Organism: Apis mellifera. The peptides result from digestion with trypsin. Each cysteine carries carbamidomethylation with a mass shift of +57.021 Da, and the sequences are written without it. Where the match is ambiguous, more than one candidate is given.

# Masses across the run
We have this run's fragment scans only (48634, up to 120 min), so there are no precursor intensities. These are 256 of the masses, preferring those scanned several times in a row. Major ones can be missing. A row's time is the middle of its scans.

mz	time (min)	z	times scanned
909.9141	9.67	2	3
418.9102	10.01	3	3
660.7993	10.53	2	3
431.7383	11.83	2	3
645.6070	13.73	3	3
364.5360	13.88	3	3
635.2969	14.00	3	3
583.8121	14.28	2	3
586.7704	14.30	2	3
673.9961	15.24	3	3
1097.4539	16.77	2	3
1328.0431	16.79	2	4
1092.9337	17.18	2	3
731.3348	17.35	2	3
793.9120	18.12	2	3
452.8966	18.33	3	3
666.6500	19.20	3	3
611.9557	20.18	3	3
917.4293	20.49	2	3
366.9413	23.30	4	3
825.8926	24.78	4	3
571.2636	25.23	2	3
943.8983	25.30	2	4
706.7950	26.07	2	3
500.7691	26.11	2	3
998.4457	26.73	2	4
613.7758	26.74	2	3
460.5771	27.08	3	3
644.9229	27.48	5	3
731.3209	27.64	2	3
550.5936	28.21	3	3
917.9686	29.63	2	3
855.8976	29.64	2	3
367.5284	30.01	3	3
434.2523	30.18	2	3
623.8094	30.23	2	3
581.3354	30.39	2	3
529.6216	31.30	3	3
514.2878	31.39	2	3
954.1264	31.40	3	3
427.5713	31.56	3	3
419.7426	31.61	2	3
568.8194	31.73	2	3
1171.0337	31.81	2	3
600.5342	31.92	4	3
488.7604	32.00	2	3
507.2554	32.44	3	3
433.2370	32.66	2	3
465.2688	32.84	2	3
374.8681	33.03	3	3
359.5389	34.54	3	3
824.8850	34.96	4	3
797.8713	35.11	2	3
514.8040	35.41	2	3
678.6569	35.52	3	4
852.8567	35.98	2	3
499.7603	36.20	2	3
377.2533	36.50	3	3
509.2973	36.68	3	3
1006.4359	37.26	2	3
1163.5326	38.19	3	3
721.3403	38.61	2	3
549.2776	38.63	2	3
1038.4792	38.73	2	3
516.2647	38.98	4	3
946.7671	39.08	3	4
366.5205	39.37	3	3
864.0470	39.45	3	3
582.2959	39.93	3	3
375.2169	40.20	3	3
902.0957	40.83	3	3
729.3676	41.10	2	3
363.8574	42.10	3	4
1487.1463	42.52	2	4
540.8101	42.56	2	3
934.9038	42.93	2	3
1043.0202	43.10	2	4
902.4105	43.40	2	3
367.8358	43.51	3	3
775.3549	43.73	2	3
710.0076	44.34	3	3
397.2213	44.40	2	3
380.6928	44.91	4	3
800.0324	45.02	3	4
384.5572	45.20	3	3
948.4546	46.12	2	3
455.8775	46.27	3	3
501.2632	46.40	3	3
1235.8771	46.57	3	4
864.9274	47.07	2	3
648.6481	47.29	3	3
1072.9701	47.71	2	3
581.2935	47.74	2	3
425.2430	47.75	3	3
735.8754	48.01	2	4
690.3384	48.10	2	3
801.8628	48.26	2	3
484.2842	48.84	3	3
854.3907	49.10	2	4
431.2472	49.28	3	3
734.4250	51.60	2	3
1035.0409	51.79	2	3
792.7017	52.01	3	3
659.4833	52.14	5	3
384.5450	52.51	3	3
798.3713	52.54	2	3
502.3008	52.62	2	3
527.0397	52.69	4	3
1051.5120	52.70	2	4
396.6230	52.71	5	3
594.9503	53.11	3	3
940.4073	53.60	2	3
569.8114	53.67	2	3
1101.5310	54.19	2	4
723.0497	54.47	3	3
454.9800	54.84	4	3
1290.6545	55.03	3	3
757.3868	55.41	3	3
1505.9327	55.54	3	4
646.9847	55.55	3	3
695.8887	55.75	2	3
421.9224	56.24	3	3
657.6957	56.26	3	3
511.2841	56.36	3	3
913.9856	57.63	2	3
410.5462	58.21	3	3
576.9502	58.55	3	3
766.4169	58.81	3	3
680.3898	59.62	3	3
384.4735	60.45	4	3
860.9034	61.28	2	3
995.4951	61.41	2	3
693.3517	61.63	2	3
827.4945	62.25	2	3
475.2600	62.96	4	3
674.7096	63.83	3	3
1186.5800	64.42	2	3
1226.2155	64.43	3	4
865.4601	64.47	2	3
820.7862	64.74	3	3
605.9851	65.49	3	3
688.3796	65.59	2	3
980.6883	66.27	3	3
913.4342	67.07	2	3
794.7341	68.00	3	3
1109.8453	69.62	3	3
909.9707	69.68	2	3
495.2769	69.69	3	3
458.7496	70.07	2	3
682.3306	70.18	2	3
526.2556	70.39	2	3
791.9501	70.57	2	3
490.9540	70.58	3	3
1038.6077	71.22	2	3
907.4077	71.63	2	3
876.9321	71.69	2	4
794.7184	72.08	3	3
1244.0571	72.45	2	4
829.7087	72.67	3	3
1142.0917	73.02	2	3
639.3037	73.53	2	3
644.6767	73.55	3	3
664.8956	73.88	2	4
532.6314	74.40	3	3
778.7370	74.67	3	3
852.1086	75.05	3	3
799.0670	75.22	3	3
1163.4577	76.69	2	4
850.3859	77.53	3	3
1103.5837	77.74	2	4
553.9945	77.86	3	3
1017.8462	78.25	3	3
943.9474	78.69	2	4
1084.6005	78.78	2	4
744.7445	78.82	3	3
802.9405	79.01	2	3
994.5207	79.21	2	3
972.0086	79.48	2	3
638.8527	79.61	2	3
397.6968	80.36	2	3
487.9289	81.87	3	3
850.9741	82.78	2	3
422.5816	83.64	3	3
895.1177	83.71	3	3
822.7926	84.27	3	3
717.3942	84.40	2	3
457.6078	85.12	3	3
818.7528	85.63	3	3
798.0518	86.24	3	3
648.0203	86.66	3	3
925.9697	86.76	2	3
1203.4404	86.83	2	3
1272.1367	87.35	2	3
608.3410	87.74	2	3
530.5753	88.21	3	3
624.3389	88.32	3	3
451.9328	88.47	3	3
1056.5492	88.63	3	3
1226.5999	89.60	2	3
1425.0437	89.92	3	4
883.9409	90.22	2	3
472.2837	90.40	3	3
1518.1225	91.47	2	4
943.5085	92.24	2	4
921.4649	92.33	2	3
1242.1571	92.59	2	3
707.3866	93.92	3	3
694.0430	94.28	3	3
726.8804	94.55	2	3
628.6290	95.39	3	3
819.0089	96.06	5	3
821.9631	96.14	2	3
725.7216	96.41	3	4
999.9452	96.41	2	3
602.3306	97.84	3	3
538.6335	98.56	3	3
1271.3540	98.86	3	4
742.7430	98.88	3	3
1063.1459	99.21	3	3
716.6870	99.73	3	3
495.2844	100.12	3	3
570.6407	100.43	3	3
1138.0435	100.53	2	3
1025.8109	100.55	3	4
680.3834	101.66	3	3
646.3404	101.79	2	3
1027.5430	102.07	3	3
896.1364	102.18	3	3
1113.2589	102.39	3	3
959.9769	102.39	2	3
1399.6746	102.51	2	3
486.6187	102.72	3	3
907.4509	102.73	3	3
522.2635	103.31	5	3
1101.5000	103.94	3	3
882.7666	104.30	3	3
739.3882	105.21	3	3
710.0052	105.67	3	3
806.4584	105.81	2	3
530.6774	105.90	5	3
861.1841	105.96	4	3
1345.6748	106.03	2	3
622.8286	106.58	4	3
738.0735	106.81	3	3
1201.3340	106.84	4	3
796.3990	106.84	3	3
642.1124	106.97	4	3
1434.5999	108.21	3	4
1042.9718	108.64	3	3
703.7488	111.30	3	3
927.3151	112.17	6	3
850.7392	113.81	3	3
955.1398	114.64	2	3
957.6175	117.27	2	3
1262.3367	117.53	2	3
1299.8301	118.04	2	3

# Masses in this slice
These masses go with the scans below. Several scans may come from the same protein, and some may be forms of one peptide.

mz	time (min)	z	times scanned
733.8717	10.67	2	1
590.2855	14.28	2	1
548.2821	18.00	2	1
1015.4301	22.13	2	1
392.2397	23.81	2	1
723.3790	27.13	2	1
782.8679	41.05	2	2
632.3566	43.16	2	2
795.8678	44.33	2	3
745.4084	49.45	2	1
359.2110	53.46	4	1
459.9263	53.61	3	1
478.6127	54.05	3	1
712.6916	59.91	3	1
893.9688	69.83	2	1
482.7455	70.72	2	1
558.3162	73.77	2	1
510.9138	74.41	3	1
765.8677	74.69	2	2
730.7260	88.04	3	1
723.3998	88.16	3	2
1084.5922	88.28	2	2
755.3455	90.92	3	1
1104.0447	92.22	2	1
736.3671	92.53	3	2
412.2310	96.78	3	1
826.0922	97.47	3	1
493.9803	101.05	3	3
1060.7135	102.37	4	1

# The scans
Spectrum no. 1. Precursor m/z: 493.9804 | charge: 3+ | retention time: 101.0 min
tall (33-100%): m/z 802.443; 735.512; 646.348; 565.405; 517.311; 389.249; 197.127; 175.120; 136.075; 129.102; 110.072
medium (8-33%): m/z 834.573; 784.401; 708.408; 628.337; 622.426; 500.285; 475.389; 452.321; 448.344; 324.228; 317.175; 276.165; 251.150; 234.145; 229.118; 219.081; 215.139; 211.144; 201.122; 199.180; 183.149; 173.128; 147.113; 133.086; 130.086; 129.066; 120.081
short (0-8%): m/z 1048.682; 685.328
Best hit: KPLIILGVEQLTR
Estimated probability: 99%
Peak identities: y1 = 175.12 | int(PL-CO) = 183.15 | int(LT-H2O) = 197.13 | int(VE-CO) = 201.12 | int(PL) = 211.14 | int(LT) = 215.14 | int(VE) = 229.12 | y2 = 276.17 | int(PLI) = 324.23 | y3 = 389.25 | b4 = 452.32 | y4-NH3 = 500.29 | y4 = 517.31 | b5 = 565.41 | y5-H2O = 628.34 | y5 = 646.35 | b7 = 735.51 | y7 = 802.44 | b8 = 834.57

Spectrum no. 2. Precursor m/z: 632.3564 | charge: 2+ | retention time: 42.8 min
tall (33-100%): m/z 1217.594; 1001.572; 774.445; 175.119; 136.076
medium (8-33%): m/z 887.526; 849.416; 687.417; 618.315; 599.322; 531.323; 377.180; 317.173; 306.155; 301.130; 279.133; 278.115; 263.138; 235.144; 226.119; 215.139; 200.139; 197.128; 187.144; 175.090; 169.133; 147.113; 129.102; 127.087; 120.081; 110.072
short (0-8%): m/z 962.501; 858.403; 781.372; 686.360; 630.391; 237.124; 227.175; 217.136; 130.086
Best hit: VYNISGVGSIVR
Estimated probability: 99%
Peak identities: immonium Y = 136.08 | y1 = 175.12 | a2 = 235.14 | b2 = 263.14 | int(YN) = 278.12 | b3 = 377.18 | y5 = 531.32 | y6 = 630.39 | y7 = 687.42 | y8 = 774.45 | y9 = 887.53 | y10 = 1001.57

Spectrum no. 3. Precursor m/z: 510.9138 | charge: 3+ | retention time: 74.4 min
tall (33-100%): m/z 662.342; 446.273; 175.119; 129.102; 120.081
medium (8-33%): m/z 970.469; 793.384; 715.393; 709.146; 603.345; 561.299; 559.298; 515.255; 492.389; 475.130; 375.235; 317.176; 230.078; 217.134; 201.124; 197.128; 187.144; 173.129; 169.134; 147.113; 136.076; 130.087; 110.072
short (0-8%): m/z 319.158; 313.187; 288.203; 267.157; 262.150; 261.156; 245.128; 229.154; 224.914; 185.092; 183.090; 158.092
Best hit: TLDNFFMTDAISR
Estimated probability: 99%
Peak identities: immonium F = 120.08 | y1-NH3 = 158.09 | int(IS-CO) = 173.13 | y1 = 175.12 | a2 = 187.14 | b2-H2O = 197.13 | int(IS) = 201.12 | int(DN) = 230.08 | y2-NH3 = 245.13 | y2 = 262.15 | y3 = 375.24 | y4 = 446.27 | y5 = 561.30 | y6 = 662.34 | y7 = 793.38

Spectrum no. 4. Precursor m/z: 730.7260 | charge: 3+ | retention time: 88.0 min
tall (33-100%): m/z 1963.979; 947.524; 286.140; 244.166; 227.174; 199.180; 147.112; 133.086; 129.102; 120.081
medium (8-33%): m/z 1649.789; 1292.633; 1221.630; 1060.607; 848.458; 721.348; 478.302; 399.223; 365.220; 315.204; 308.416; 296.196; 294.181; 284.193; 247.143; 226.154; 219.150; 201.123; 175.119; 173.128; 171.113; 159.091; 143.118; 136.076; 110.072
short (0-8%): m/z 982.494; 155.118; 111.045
Best hit: ILSETQLLAQTIGENIEAPK and a sodium ion in place of a proton (+21.982 Da), position not fixed by the fragments
Estimated probability: 40%
Peak identities: y1-H2O = 129.10 | y1 = 147.11 | a2 = 199.18 | y2-H2O = 226.15 | b2 = 227.17 | y2 = 244.17 | b3-H2O = 296.20 | y3 = 315.20 | y18²⁺ = 982.49 | y11 = 1221.63 | y12 = 1292.63 | y18 = 1963.98

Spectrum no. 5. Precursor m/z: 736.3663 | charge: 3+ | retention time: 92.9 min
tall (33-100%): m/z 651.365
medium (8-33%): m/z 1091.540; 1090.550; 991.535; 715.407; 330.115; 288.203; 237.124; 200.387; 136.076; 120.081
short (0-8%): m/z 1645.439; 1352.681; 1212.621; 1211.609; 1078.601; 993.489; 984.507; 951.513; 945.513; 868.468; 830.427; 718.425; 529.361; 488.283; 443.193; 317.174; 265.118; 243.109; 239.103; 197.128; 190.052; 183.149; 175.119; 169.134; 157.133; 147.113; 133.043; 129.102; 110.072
Best hit: ALSEICGICLPYDNLAEIR
Estimated probability: 90%
Peak identities: immonium C(cam) = 133.04 | immonium Y = 136.08 | a2 = 157.13 | y1 = 175.12 | y2 = 288.20 | y4 = 488.28 | y6 = 715.41 | y7 = 830.43 | y8 = 993.49 | y9 = 1090.55

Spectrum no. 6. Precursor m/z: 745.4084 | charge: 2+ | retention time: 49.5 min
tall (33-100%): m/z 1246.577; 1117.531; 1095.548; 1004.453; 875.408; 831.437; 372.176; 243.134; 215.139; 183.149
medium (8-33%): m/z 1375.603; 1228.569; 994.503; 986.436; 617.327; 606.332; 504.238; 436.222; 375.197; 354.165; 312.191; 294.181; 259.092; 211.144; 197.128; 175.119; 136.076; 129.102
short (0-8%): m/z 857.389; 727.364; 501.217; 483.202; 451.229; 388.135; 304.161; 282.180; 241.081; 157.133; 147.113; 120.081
Best hit: LAPITYPQGLSMAK
Estimated probability: 99%
Peak identities: y1-H2O = 129.10 | immonium Y = 136.08 | y1 = 147.11 | a2 = 157.13 | b3 = 282.18 | int(PIT-H2O) = 294.18 | int(PIT) = 312.19 | y4 = 436.22 | y6 = 606.33 | y8 = 831.44 | y9 = 994.50 | y10 = 1095.55
Probably mixed in: IEELEEEIEAER (2+, m/z 744.86): y1 = 175.12 | b2 = 243.13 | y2 = 304.16 | b3 = 372.18 | y3 = 375.20 | y4 = 504.24 | y5 = 617.33 | y7 = 875.41 | y8 = 1004.45 | y9 = 1117.53 | y10 = 1246.58

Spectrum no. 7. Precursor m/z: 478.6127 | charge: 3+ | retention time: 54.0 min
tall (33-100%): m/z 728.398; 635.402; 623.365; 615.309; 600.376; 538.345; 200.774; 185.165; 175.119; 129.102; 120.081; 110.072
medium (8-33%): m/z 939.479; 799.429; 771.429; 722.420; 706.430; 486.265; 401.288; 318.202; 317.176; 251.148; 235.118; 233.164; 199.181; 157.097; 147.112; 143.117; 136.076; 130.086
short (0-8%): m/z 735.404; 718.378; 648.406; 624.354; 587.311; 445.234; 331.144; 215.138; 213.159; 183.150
Best hit: SRLEEIAPHLIR
Estimated probability: 99%
Peak identities: immonium H = 110.07 | y1 = 175.12 | int(PH) = 235.12 | int(HL) = 251.15 | y5²⁺ = 318.20 | y3 = 401.29 | b4 = 486.27 | y4 = 538.35 | a5 = 587.31 | b5 = 615.31 | y5 = 635.40 | y6 = 706.43 | b6 = 728.40 | a7 = 771.43 | b7 = 799.43

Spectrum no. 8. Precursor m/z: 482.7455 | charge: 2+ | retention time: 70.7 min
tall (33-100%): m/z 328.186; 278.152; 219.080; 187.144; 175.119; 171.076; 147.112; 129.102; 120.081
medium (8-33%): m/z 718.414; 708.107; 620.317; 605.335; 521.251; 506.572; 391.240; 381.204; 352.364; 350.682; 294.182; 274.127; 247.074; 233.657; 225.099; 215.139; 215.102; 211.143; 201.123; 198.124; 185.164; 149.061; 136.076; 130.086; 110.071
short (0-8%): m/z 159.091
Best hit: DMLDVLMK
Estimated probability: 90%
Peak identities: y1-H2O = 129.10 | y1-NH3 = 130.09 | y1 = 147.11 | a2 = 219.08 | b2 = 247.07 | y2 = 278.15 | int(LDV) = 328.19 | y3 = 391.24 | y5 = 605.34 | y6 = 718.41

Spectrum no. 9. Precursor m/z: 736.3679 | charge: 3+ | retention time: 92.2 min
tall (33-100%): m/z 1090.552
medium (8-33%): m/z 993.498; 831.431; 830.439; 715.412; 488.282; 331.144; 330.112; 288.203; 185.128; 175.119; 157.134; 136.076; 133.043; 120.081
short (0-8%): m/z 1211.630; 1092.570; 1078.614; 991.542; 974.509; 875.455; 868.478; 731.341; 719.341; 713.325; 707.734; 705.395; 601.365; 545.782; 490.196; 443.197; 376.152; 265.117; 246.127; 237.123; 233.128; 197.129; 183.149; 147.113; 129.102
Same precursor as scan 5. The peaks in common include scan 5's y1, y2, y4, y6, y7, y8 and y9.
Best hit: ALSEICGICLPYDNLAEIR
Estimated probability: 99%
Peak identities: immonium C(cam) = 133.04 | immonium Y = 136.08 | a2 = 157.13 | y1 = 175.12 | b2 = 185.13 | y2 = 288.20 | int(ICG) = 331.14 | int(PYD) = 376.15 | y4 = 488.28 | int(SEIC) = 490.20 | y9²⁺ = 545.78 | y5 = 601.37 | b7-H2O = 713.33 | y6 = 715.41 | b7 = 731.34 | y7 = 830.44 | y8 = 993.50 | y9 = 1090.55

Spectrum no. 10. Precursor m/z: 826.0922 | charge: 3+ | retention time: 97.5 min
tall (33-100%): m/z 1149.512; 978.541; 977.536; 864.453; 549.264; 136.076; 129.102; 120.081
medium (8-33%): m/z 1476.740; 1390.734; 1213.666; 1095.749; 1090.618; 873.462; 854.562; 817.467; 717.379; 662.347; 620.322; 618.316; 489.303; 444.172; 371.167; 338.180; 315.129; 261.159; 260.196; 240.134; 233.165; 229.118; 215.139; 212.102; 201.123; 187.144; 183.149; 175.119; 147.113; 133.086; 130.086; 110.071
Best hit: IDLTYDYEHLGQSPEIITQLK
Estimated probability: 85%
Peak identities: immonium H = 110.07 | y1-H2O = 129.10 | y1-NH3 = 130.09 | immonium Y = 136.08 | y1 = 147.11 | a2 = 201.12 | b2 = 229.12 | y2 = 260.20 | y4 = 489.30 | y11 = 1213.67

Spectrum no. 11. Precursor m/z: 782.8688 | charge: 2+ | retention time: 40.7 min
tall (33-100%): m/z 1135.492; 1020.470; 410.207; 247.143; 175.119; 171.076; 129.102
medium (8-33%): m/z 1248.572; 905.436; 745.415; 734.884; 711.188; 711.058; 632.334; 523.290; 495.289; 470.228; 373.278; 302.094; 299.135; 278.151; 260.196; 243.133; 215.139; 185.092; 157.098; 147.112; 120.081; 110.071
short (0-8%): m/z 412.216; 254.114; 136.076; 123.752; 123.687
Best hit: STQIDDCLTQLDR
Estimated probability: 99%
Peak identities: b2-H2O = 171.08 | y1 = 175.12 | int(LT) = 215.14 | b3-H2O = 299.14 | b4-H2O = 412.22 | y5 = 632.33 | y6 = 745.42 | y7 = 905.44 | y8 = 1020.47 | y9 = 1135.49 | y10 = 1248.57

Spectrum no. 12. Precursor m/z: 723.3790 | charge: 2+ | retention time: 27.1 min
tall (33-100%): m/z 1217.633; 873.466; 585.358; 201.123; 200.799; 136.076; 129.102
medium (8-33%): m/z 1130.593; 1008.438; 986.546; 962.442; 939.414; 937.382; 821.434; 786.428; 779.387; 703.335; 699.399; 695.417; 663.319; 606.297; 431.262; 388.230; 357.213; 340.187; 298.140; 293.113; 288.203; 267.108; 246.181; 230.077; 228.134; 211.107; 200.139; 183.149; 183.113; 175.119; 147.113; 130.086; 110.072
Best hit: EVSGSLSSNPIEVK
Estimated probability: 99%
Peak identities: y1-H2O = 129.10 | y1-NH3 = 130.09 | y1 = 147.11 | a2 = 201.12 | b2-H2O = 211.11 | y2 = 246.18 | b3-H2O = 298.14 | int(PIE) = 340.19 | y3-H2O = 357.21 | y5 = 585.36 | y6 = 699.40 | y7 = 786.43 | y8 = 873.47 | y9 = 986.55 | y11 = 1130.59 | y12 = 1217.63

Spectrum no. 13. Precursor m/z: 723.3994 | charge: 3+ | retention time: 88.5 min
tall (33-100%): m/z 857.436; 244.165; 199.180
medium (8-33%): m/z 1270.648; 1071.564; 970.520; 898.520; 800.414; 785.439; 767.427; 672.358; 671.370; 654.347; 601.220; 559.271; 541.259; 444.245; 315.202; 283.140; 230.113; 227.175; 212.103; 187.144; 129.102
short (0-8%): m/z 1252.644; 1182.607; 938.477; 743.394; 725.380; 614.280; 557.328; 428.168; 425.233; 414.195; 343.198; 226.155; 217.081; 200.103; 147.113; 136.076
Best hit: ILSETQLLAQTIGENIEAPK
Estimated probability: 99%
Peak identities: y1-H2O = 129.10 | y1 = 147.11 | a2 = 199.18 | int(AQ) = 200.10 | int(TQ-H2O) = 212.10 | int(SE) = 217.08 | y2-H2O = 226.16 | b2 = 227.18 | int(TQ) = 230.11 | y2 = 244.17 | y3 = 315.20 | int(TQL) = 343.20 | int(IGEN) = 414.20 | y4 = 444.25 | y5 = 557.33 | b6-H2O = 654.35 | y6 = 671.37 | b6 = 672.36 | b7-H2O = 767.43 | b7 = 785.44 | y7 = 800.41 | y8 = 857.44 | b8 = 898.52 | y9 = 970.52 | y10 = 1071.56 | y11-NH3 = 1182.61 | y12-H2O = 1252.64

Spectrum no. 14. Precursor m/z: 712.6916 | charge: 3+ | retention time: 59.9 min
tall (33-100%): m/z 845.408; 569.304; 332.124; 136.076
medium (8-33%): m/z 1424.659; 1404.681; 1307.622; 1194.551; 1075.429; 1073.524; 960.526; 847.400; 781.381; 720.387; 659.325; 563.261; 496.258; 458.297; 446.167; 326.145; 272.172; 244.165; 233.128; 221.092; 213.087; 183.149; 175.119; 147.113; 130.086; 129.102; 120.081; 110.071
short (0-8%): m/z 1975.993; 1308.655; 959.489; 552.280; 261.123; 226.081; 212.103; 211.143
Best hit: YPLSVRPFYTMPDPNNPK
Estimated probability: 90%
Peak identities: immonium F = 120.08 | y1-H2O = 129.10 | y1-NH3 = 130.09 | immonium Y = 136.08 | y1 = 147.11 | a2 = 233.13 | y2 = 244.17 | b2 = 261.12 | int(PNN) = 326.15 | y5-NH3 = 552.28 | y5 = 569.30 | y7 = 781.38 | b8 = 960.53

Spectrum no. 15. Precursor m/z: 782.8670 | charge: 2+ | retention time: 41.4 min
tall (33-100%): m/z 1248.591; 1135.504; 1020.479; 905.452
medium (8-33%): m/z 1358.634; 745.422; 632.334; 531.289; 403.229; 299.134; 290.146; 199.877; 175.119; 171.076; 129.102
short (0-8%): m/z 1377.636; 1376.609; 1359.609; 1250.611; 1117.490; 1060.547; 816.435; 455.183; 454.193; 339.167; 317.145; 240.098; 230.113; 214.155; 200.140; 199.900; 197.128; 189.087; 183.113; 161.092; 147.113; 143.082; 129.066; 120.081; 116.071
The same precursor as scan 11. The peaks in common include that scan's y1, y5, y6, y7, y8, y9 and y10.
Best hit: STQIDDCLTQLDR
Estimated probability: 99%
Peak identities: a2 = 161.09 | b2-H2O = 171.08 | y1 = 175.12 | b2 = 189.09 | int(TQ) = 230.11 | y2 = 290.15 | b3-H2O = 299.13 | b3 = 317.15 | y3 = 403.23 | y4 = 531.29 | y5 = 632.33 | y6 = 745.42 | y7 = 905.45 | y8 = 1020.48 | y9-H2O = 1117.49 | y9 = 1135.50 | y10 = 1248.59 | y11-H2O = 1358.63 | y11-NH3 = 1359.61

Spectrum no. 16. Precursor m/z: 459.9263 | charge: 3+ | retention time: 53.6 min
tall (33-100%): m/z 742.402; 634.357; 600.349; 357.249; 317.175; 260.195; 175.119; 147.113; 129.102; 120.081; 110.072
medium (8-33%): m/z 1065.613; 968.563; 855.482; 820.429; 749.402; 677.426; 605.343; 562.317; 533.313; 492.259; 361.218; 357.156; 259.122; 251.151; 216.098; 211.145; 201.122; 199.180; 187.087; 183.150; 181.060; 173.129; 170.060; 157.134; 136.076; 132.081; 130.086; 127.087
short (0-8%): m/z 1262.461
Best hit: SQPPLLHLMVSR
Estimated probability: 99%
Peak identities: immonium H = 110.07 | y1 = 175.12 | b2 = 216.10 | y3 = 361.22 | y4 = 492.26 | y9²⁺ = 533.31 | y5 = 605.34 | y6 = 742.40 | y7 = 855.48 | y8 = 968.56 | y9 = 1065.61

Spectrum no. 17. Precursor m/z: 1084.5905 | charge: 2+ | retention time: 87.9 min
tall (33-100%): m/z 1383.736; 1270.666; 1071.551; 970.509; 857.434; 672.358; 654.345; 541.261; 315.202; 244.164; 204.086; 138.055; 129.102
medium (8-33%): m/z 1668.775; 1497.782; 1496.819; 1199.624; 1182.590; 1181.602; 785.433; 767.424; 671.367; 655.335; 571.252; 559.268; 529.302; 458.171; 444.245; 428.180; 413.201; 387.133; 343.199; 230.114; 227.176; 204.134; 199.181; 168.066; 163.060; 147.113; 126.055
Same neutral mass as scan 13, at another charge. The peaks in common include scan 13's y1, y2, y3, y4, y6, y8, y9 and y10.
Best hit: ILSETQLLAQTIGENIEAPK
Estimated probability: 99%
Peak identities: y1-H2O = 129.10 | y1 = 147.11 | a2 = 199.18 | b2 = 227.18 | int(TQ) = 230.11 | y2 = 244.16 | y3 = 315.20 | int(TQL) = 343.20 | y4 = 444.25 | b6-H2O = 654.35 | b6-NH3 = 655.34 | y6 = 671.37 | b6 = 672.36 | b7-H2O = 767.42 | b7 = 785.43 | y8 = 857.43 | y9 = 970.51 | y10 = 1071.55 | y11-H2O = 1181.60 | y11-NH3 = 1182.59 | y11 = 1199.62 | y12 = 1270.67 | y13 = 1383.74 | y14 = 1496.82

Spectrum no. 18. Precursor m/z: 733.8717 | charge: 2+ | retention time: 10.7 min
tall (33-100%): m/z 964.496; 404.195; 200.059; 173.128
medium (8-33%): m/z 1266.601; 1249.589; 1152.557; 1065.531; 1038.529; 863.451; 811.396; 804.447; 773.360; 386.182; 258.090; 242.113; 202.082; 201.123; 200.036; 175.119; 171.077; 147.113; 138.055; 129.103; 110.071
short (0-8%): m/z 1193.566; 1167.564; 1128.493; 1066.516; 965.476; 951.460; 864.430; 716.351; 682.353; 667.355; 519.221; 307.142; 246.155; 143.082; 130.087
Best hit: SINSTTGSDELSKK
Estimated probability: 90%
Peak identities: y1-H2O = 129.10 | y1-NH3 = 130.09 | y1 = 147.11 | a2 = 173.13 | b2 = 201.12 | y8 = 863.45 | y9 = 964.50 | y10 = 1065.53 | y11 = 1152.56 | y12-NH3 = 1249.59 | y12 = 1266.60

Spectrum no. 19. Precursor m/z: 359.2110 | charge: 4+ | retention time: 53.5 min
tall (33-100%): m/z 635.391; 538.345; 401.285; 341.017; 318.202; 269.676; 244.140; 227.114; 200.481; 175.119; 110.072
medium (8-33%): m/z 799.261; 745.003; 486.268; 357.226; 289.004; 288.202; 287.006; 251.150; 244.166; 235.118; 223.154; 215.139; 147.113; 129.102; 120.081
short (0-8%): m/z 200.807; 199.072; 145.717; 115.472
The same neutral mass as scan 7, at another charge. Recurring here: that scan's b4, y1, y3, y4, y5 and y5²⁺.
Best hit: SRLEEIAPHLIR
Estimated probability: 99%
Peak identities: immonium H = 110.07 | y1 = 175.12 | int(HL-CO) = 223.15 | b2-NH3 = 227.11 | int(PH) = 235.12 | b2 = 244.14 | int(HL) = 251.15 | y4²⁺ = 269.68 | y2 = 288.20 | y5²⁺ = 318.20 | b3 = 357.23 | y3 = 401.29 | b4 = 486.27 | y4 = 538.35 | y5 = 635.39

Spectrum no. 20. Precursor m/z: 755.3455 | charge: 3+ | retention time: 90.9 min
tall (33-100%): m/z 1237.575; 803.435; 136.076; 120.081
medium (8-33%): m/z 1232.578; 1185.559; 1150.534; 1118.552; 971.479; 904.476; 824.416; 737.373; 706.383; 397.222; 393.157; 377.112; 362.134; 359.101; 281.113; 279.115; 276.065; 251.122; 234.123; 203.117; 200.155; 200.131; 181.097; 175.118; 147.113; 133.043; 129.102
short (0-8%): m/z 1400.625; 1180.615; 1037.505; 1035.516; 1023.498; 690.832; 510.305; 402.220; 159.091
Best hit: unassigned

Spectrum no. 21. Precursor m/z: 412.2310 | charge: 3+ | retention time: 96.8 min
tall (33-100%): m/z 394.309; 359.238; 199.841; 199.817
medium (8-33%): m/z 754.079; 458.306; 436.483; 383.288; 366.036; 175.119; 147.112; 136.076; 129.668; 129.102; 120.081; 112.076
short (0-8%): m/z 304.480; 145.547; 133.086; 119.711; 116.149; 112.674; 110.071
Best hit: no confident match

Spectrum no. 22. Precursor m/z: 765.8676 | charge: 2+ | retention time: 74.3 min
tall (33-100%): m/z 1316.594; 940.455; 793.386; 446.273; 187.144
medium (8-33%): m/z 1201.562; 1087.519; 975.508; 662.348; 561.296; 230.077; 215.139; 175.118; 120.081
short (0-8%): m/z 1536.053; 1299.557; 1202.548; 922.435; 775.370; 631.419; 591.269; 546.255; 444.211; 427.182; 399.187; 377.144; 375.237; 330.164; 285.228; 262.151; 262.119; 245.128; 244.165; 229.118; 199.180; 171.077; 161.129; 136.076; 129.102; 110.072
Same neutral mass as scan 3, at another charge and at about the same time. Shared peaks include scan 3's y1, y2, y3, y4, y5, y6 and y7.
Best hit: TLDNFFMTDAISR
Estimated probability: 99%
Peak identities: immonium F = 120.08 | y1 = 175.12 | a2 = 187.14 | b2 = 215.14 | int(LD) = 229.12 | int(DN) = 230.08 | y2-NH3 = 245.13 | int(NF) = 262.12 | y2 = 262.15 | b3 = 330.16 | y3 = 375.24 | int(DNF) = 377.14 | b4-NH3 = 427.18 | b4 = 444.21 | y4 = 446.27 | y5 = 561.30 | b5 = 591.27 | y6 = 662.35 | y7-H2O = 775.37 | y7 = 793.39 | y8-H2O = 922.44 | y8 = 940.46 | y9 = 1087.52 | y10 = 1201.56 | y11-NH3 = 1299.56 | y11 = 1316.59

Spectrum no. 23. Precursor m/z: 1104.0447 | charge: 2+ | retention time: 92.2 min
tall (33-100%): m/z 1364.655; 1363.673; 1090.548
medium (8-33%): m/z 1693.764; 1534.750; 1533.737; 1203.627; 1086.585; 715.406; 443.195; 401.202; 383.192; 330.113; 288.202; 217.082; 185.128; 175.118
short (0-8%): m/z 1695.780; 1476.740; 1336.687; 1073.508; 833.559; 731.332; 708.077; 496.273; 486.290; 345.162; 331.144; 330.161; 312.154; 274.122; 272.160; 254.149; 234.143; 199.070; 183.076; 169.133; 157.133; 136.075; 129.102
Same neutral mass as scan 5, at another charge. Recurring here: that scan's y1, y2, y6 and y9.
Best hit: ALSEICGICLPYDNLAEIR
Estimated probability: 99%
Peak identities: immonium Y = 136.08 | a2 = 157.13 | y1 = 175.12 | b2 = 185.13 | int(SE-H2O) = 199.07 | int(SE) = 217.08 | b3-H2O = 254.15 | b3 = 272.16 | int(IC) = 274.12 | y2 = 288.20 | int(ICG) = 331.14 | b4-H2O = 383.19 | b4 = 401.20 | b5-H2O = 496.27 | y6 = 715.41 | b7 = 731.33 | y9-NH3 = 1073.51 | y9 = 1090.55 | y10 = 1203.63 | y11 = 1363.67 | y12 = 1476.74

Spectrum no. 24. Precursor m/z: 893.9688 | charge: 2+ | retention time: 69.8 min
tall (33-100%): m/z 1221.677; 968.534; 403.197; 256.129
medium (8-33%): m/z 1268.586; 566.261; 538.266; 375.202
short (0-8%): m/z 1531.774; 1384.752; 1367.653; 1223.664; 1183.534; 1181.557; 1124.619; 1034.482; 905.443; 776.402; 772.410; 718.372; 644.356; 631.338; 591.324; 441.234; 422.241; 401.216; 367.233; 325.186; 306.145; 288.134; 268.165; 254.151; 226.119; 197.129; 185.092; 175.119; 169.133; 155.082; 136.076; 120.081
Best hit: not identified
Some peaks fit a peptide that may have been co-isolated: FASLVSFEENAPGYVR (2+, m/z 893.45): y1 = 175.12 | b3 = 306.15 | y5 = 591.32 | y7 = 776.40 | y8 = 905.44 | y10 = 1181.56 | y11 = 1268.59 | y12 = 1367.65

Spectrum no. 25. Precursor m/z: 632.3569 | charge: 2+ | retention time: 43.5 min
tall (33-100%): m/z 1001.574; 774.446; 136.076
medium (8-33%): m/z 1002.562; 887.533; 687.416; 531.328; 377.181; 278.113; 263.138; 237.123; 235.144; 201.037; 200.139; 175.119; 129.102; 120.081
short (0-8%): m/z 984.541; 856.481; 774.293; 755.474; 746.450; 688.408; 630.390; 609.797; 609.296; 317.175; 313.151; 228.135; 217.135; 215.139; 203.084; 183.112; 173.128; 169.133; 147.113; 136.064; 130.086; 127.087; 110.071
Same precursor as scan 2. The peaks in common include scan 2's b3, y1, y5, y6, y7, y8, y9 and y10.
Best hit: VYNISGVGSIVR
Estimated probability: 99%
Peak identities: immonium Y = 136.08 | y1 = 175.12 | int(NI-CO) = 200.14 | int(NI) = 228.14 | a2 = 235.14 | b2 = 263.14 | int(YN) = 278.11 | b3 = 377.18 | y5 = 531.33 | y6 = 630.39 | y7 = 687.42 | y8 = 774.45 | y9 = 887.53 | y10-NH3 = 984.54 | y10 = 1001.57

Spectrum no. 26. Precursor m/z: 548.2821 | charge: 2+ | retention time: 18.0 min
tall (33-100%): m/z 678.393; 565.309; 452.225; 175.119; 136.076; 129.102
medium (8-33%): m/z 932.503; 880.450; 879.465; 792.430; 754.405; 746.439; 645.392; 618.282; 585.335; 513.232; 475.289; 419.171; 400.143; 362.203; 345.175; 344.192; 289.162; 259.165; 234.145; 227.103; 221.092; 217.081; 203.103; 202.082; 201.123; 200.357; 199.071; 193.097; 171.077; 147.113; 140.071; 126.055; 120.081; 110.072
Best hit: YGETGLIQSK
Estimated probability: 90%
Peak identities: y1-H2O = 129.10 | immonium Y = 136.08 | y1 = 147.11 | a2 = 193.10 | b2 = 221.09 | y2 = 234.15 | y3-H2O = 344.19 | y3-NH3 = 345.18 | y3 = 362.20 | y4 = 475.29 | y6 = 645.39 | y7 = 746.44 | y9 = 932.50

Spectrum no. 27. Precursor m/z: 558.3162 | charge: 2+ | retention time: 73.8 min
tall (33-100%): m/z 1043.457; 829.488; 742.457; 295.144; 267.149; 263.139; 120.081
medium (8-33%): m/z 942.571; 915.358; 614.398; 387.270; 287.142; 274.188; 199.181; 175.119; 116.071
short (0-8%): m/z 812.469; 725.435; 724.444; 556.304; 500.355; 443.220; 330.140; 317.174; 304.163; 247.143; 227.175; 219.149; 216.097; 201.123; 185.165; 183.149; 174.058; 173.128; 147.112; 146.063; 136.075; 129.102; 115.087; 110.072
Best hit: (ac)-MLSQNLLVR
Estimated probability: 99%
Peak identities: a1 = 146.06 | int(LS-CO) = 173.13 | b1 = 174.06 | y1 = 175.12 | int(LL-CO) = 199.18 | int(LS) = 201.12 | int(SQ) = 216.10 | int(LL) = 227.18 | y2 = 274.19 | b2 = 287.14 | int(SQN) = 330.14 | y3 = 387.27 | y4 = 500.36 | y5 = 614.40 | y6-NH3 = 725.44 | y6 = 742.46 | y7-NH3 = 812.47 | y7 = 829.49 | y8 = 942.57

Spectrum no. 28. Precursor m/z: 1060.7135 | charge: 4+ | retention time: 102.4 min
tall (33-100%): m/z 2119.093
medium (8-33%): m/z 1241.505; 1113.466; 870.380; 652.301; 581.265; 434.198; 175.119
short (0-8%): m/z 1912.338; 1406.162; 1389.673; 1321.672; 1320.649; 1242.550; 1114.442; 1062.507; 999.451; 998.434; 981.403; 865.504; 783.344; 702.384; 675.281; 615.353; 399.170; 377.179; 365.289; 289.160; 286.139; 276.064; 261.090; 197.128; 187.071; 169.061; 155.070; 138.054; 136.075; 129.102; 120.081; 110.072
Best hit: EGVMEFLLVNHPLDCPICDQGGECDLQDQSMAFGSDR
Estimated probability: 90%
Peak identities: immonium H = 110.07 | immonium F = 120.08 | b2-H2O = 169.06 | y1 = 175.12 | b2 = 187.07 | int(ME) = 261.09 | int(DC) = 276.06 | b3 = 286.14 | y3 = 377.18 | b4-H2O = 399.17 | y4 = 434.20 | y5 = 581.27 | y6 = 652.30 | b6-H2O = 675.28 | y7 = 783.34 | y8 = 870.38 | y9-NH3 = 981.40 | y9 = 998.43 | y10 = 1113.47 | y11 = 1241.51 | y33²⁺ = 1912.34

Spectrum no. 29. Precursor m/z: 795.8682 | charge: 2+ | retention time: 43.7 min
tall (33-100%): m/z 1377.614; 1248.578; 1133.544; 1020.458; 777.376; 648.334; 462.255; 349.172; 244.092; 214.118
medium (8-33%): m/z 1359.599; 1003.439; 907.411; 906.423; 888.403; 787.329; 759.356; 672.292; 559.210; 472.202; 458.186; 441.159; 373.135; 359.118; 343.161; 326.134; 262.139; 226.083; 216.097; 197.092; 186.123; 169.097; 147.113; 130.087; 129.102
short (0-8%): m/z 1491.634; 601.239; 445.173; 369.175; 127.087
Best hit: VNEDINEEWLSDK
Estimated probability: 99%
Peak identities: y1-H2O = 129.10 | y1-NH3 = 130.09 | y1 = 147.11 | a2 = 186.12 | b2-NH3 = 197.09 | b2 = 214.12 | int(NE-CO) = 216.10 | int(NE-H2O) = 226.08 | int(NE) = 244.09 | y2 = 262.14 | b3-NH3 = 326.13 | b3 = 343.16 | y3 = 349.17 | int(NED) = 359.12 | int(NEE) = 373.14 | b4-NH3 = 441.16 | int(EEW) = 445.17 | b4 = 458.19 | y4 = 462.26 | int(NEDI) = 472.20 | int(NEEW) = 559.21 | y5 = 648.33 | y6 = 777.38 | y7-H2O = 888.40 | y7 = 906.42 | y8-NH3 = 1003.44 | y8 = 1020.46 | y9 = 1133.54 | y10 = 1248.58 | y11-H2O = 1359.60 | y11 = 1377.61

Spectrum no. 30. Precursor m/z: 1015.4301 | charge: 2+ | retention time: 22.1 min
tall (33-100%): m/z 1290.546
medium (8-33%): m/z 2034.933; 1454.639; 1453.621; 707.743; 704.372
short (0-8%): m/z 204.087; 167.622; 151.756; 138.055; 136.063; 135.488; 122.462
Best hit: SDSSSIYPDSGDDNVTTNR
Estimated probability: 60%
Peak identities: y6 = 704.37 | y12 = 1290.55 | y13 = 1453.62

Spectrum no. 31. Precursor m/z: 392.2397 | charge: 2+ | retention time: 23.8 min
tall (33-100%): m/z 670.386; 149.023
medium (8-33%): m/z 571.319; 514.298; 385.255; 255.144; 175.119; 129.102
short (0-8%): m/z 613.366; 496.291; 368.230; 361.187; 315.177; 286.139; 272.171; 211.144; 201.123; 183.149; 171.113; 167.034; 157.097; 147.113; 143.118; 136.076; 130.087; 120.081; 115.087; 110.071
Best hit: IGVEIPR
Estimated probability: 99%
Peak identities: int(GV-CO) = 129.10 | a2 = 143.12 | int(GV) = 157.10 | b2 = 171.11 | y1 = 175.12 | int(IP-CO) = 183.15 | int(IP) = 211.14 | y2-NH3 = 255.14 | y2 = 272.17 | int(GVE) = 286.14 | y3-NH3 = 368.23 | y3 = 385.26 | y4-H2O = 496.29 | y4 = 514.30 | y5 = 613.37 | y6 = 670.39

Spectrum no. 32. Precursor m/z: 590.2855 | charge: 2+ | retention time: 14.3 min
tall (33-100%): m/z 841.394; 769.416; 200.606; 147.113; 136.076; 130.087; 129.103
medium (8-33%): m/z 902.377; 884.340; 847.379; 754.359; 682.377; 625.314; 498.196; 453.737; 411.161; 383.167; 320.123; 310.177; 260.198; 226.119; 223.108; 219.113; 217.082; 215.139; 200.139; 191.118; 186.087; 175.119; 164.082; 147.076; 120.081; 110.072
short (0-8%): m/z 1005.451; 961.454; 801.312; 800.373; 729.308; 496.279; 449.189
Best hit: N(deam)GTHSFSSTLK
Estimated probability: 95%
Peak identities: immonium H = 110.07 | immonium F = 120.08 | y1-H2O = 129.10 | y1-NH3 = 130.09 | y1 = 147.11 | y2 = 260.20 | a4 = 383.17 | b4 = 411.16 | y8²⁺ = 453.74 | b5 = 498.20 | y6 = 682.38 | y7 = 769.42 | b8-H2O = 801.31 | b9-H2O = 902.38

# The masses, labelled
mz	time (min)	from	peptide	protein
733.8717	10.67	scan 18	SINSTTGSDELSKK	Aspartate--tRNA ligase, cytoplasmic (A0A7M7R6A3)
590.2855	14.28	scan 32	N(deam)GTHSFSSTLK	Ndufs1
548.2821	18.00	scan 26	YGETGLIQSK	Aspartate--tRNA ligase, cytoplasmic (A0A7M7R6A3)
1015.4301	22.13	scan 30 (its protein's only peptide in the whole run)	SDSSSIYPDSGDDNVTTNR (uncertain)	Lateral signaling target protein 2 homolog (A0A7M7GU44), if the peptide is right (rests on one peptide)
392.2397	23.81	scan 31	IGVEIPR	Ndufs1
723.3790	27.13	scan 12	EVSGSLSSNPIEVK	Ndufs1
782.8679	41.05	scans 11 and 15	STQIDDCLTQLDR	Actin-related protein 2/3 complex subunit 5 (A0A7M7LQF8)
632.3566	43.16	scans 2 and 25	VYNISGVGSIVR	Actin-related protein 2/3 complex subunit 5 (A0A7M7LQF8)
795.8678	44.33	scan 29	VNEDINEEWLSDK	Ndufs1
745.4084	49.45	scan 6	LAPITYPQGLSMAK	Ras-related protein Rac1 (A0A7M7TFV6)
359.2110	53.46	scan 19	SRLEEIAPHLIR	Ndufs1
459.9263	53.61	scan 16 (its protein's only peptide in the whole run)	SQPPLLHLMVSR	Trehalase (A0A7M7R4I7) (rests on one peptide)
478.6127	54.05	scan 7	SRLEEIAPHLIR	Ndufs1
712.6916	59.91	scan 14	YPLSVRPFYTMPDPNNPK	Aspartate--tRNA ligase, cytoplasmic (A0A7M7R6A3)
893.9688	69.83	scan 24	not assigned	-
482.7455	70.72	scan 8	DMLDVLMK	Actin-related protein 2/3 complex subunit 5 (A0A7M7LQF8)
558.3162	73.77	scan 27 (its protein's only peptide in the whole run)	(ac)-MLSQNLLVR	GCS light chain (A0A7M7R8P5) (rests on one peptide)
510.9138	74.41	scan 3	TLDNFFMTDAISR	Ndufs1
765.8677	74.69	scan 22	TLDNFFMTDAISR	Ndufs1
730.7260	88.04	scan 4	ILSETQLLAQTIGENIEAPK and a sodium ion in place of a proton (+21.982 Da), position not fixed by the fragments (only a guess)	Ndufs1, if the peptide is right
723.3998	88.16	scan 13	ILSETQLLAQTIGENIEAPK	Ndufs1
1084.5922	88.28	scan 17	ILSETQLLAQTIGENIEAPK	Ndufs1
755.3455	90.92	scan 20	not assigned	-
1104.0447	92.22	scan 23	ALSEICGICLPYDNLAEIR	Ndufs1
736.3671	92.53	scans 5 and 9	ALSEICGICLPYDNLAEIR	Ndufs1
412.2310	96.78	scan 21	not assigned	-
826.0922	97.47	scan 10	IDLTYDYEHLGQSPEIITQLK	Ndufs1
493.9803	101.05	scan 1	KPLIILGVEQLTR	Ndufs1
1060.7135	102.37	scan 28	EGVMEFLLVNHPLDCPICDQGGECDLQDQSMAFGSDR	Ndufs1

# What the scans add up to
- Scans 1, 3, 5, 7, 9, 10, 12, 13, 17, 19, 22, 23, 28, 29, 31 and 32: 11 peptides of NADH-ubiquinone oxidoreductase 75 kDa subunit, mitochondrial (Ndufs1, A0A7M6W5S3). These scans cover residues 59-65, 117-153, 284-296, 442-473, 477-489, 495-514, 630-660, 679-692 and 695-707 of its 727 residues. Scan 4 may belong here too.
- Scans 2, 8, 11, 15 and 25: 3 peptides of Actin-related protein 2/3 complex subunit 5 (724128, A0A7M7LQF8). These scans cover residues 94-114 and 138-149 of its 157 residues.
- Scans 14, 18 and 26: 3 peptides of Aspartate--tRNA ligase, cytoplasmic (LOC409945, A0A7M7R6A3). These scans cover residues 6-19, 58-67 and 426-443 of its 533 residues.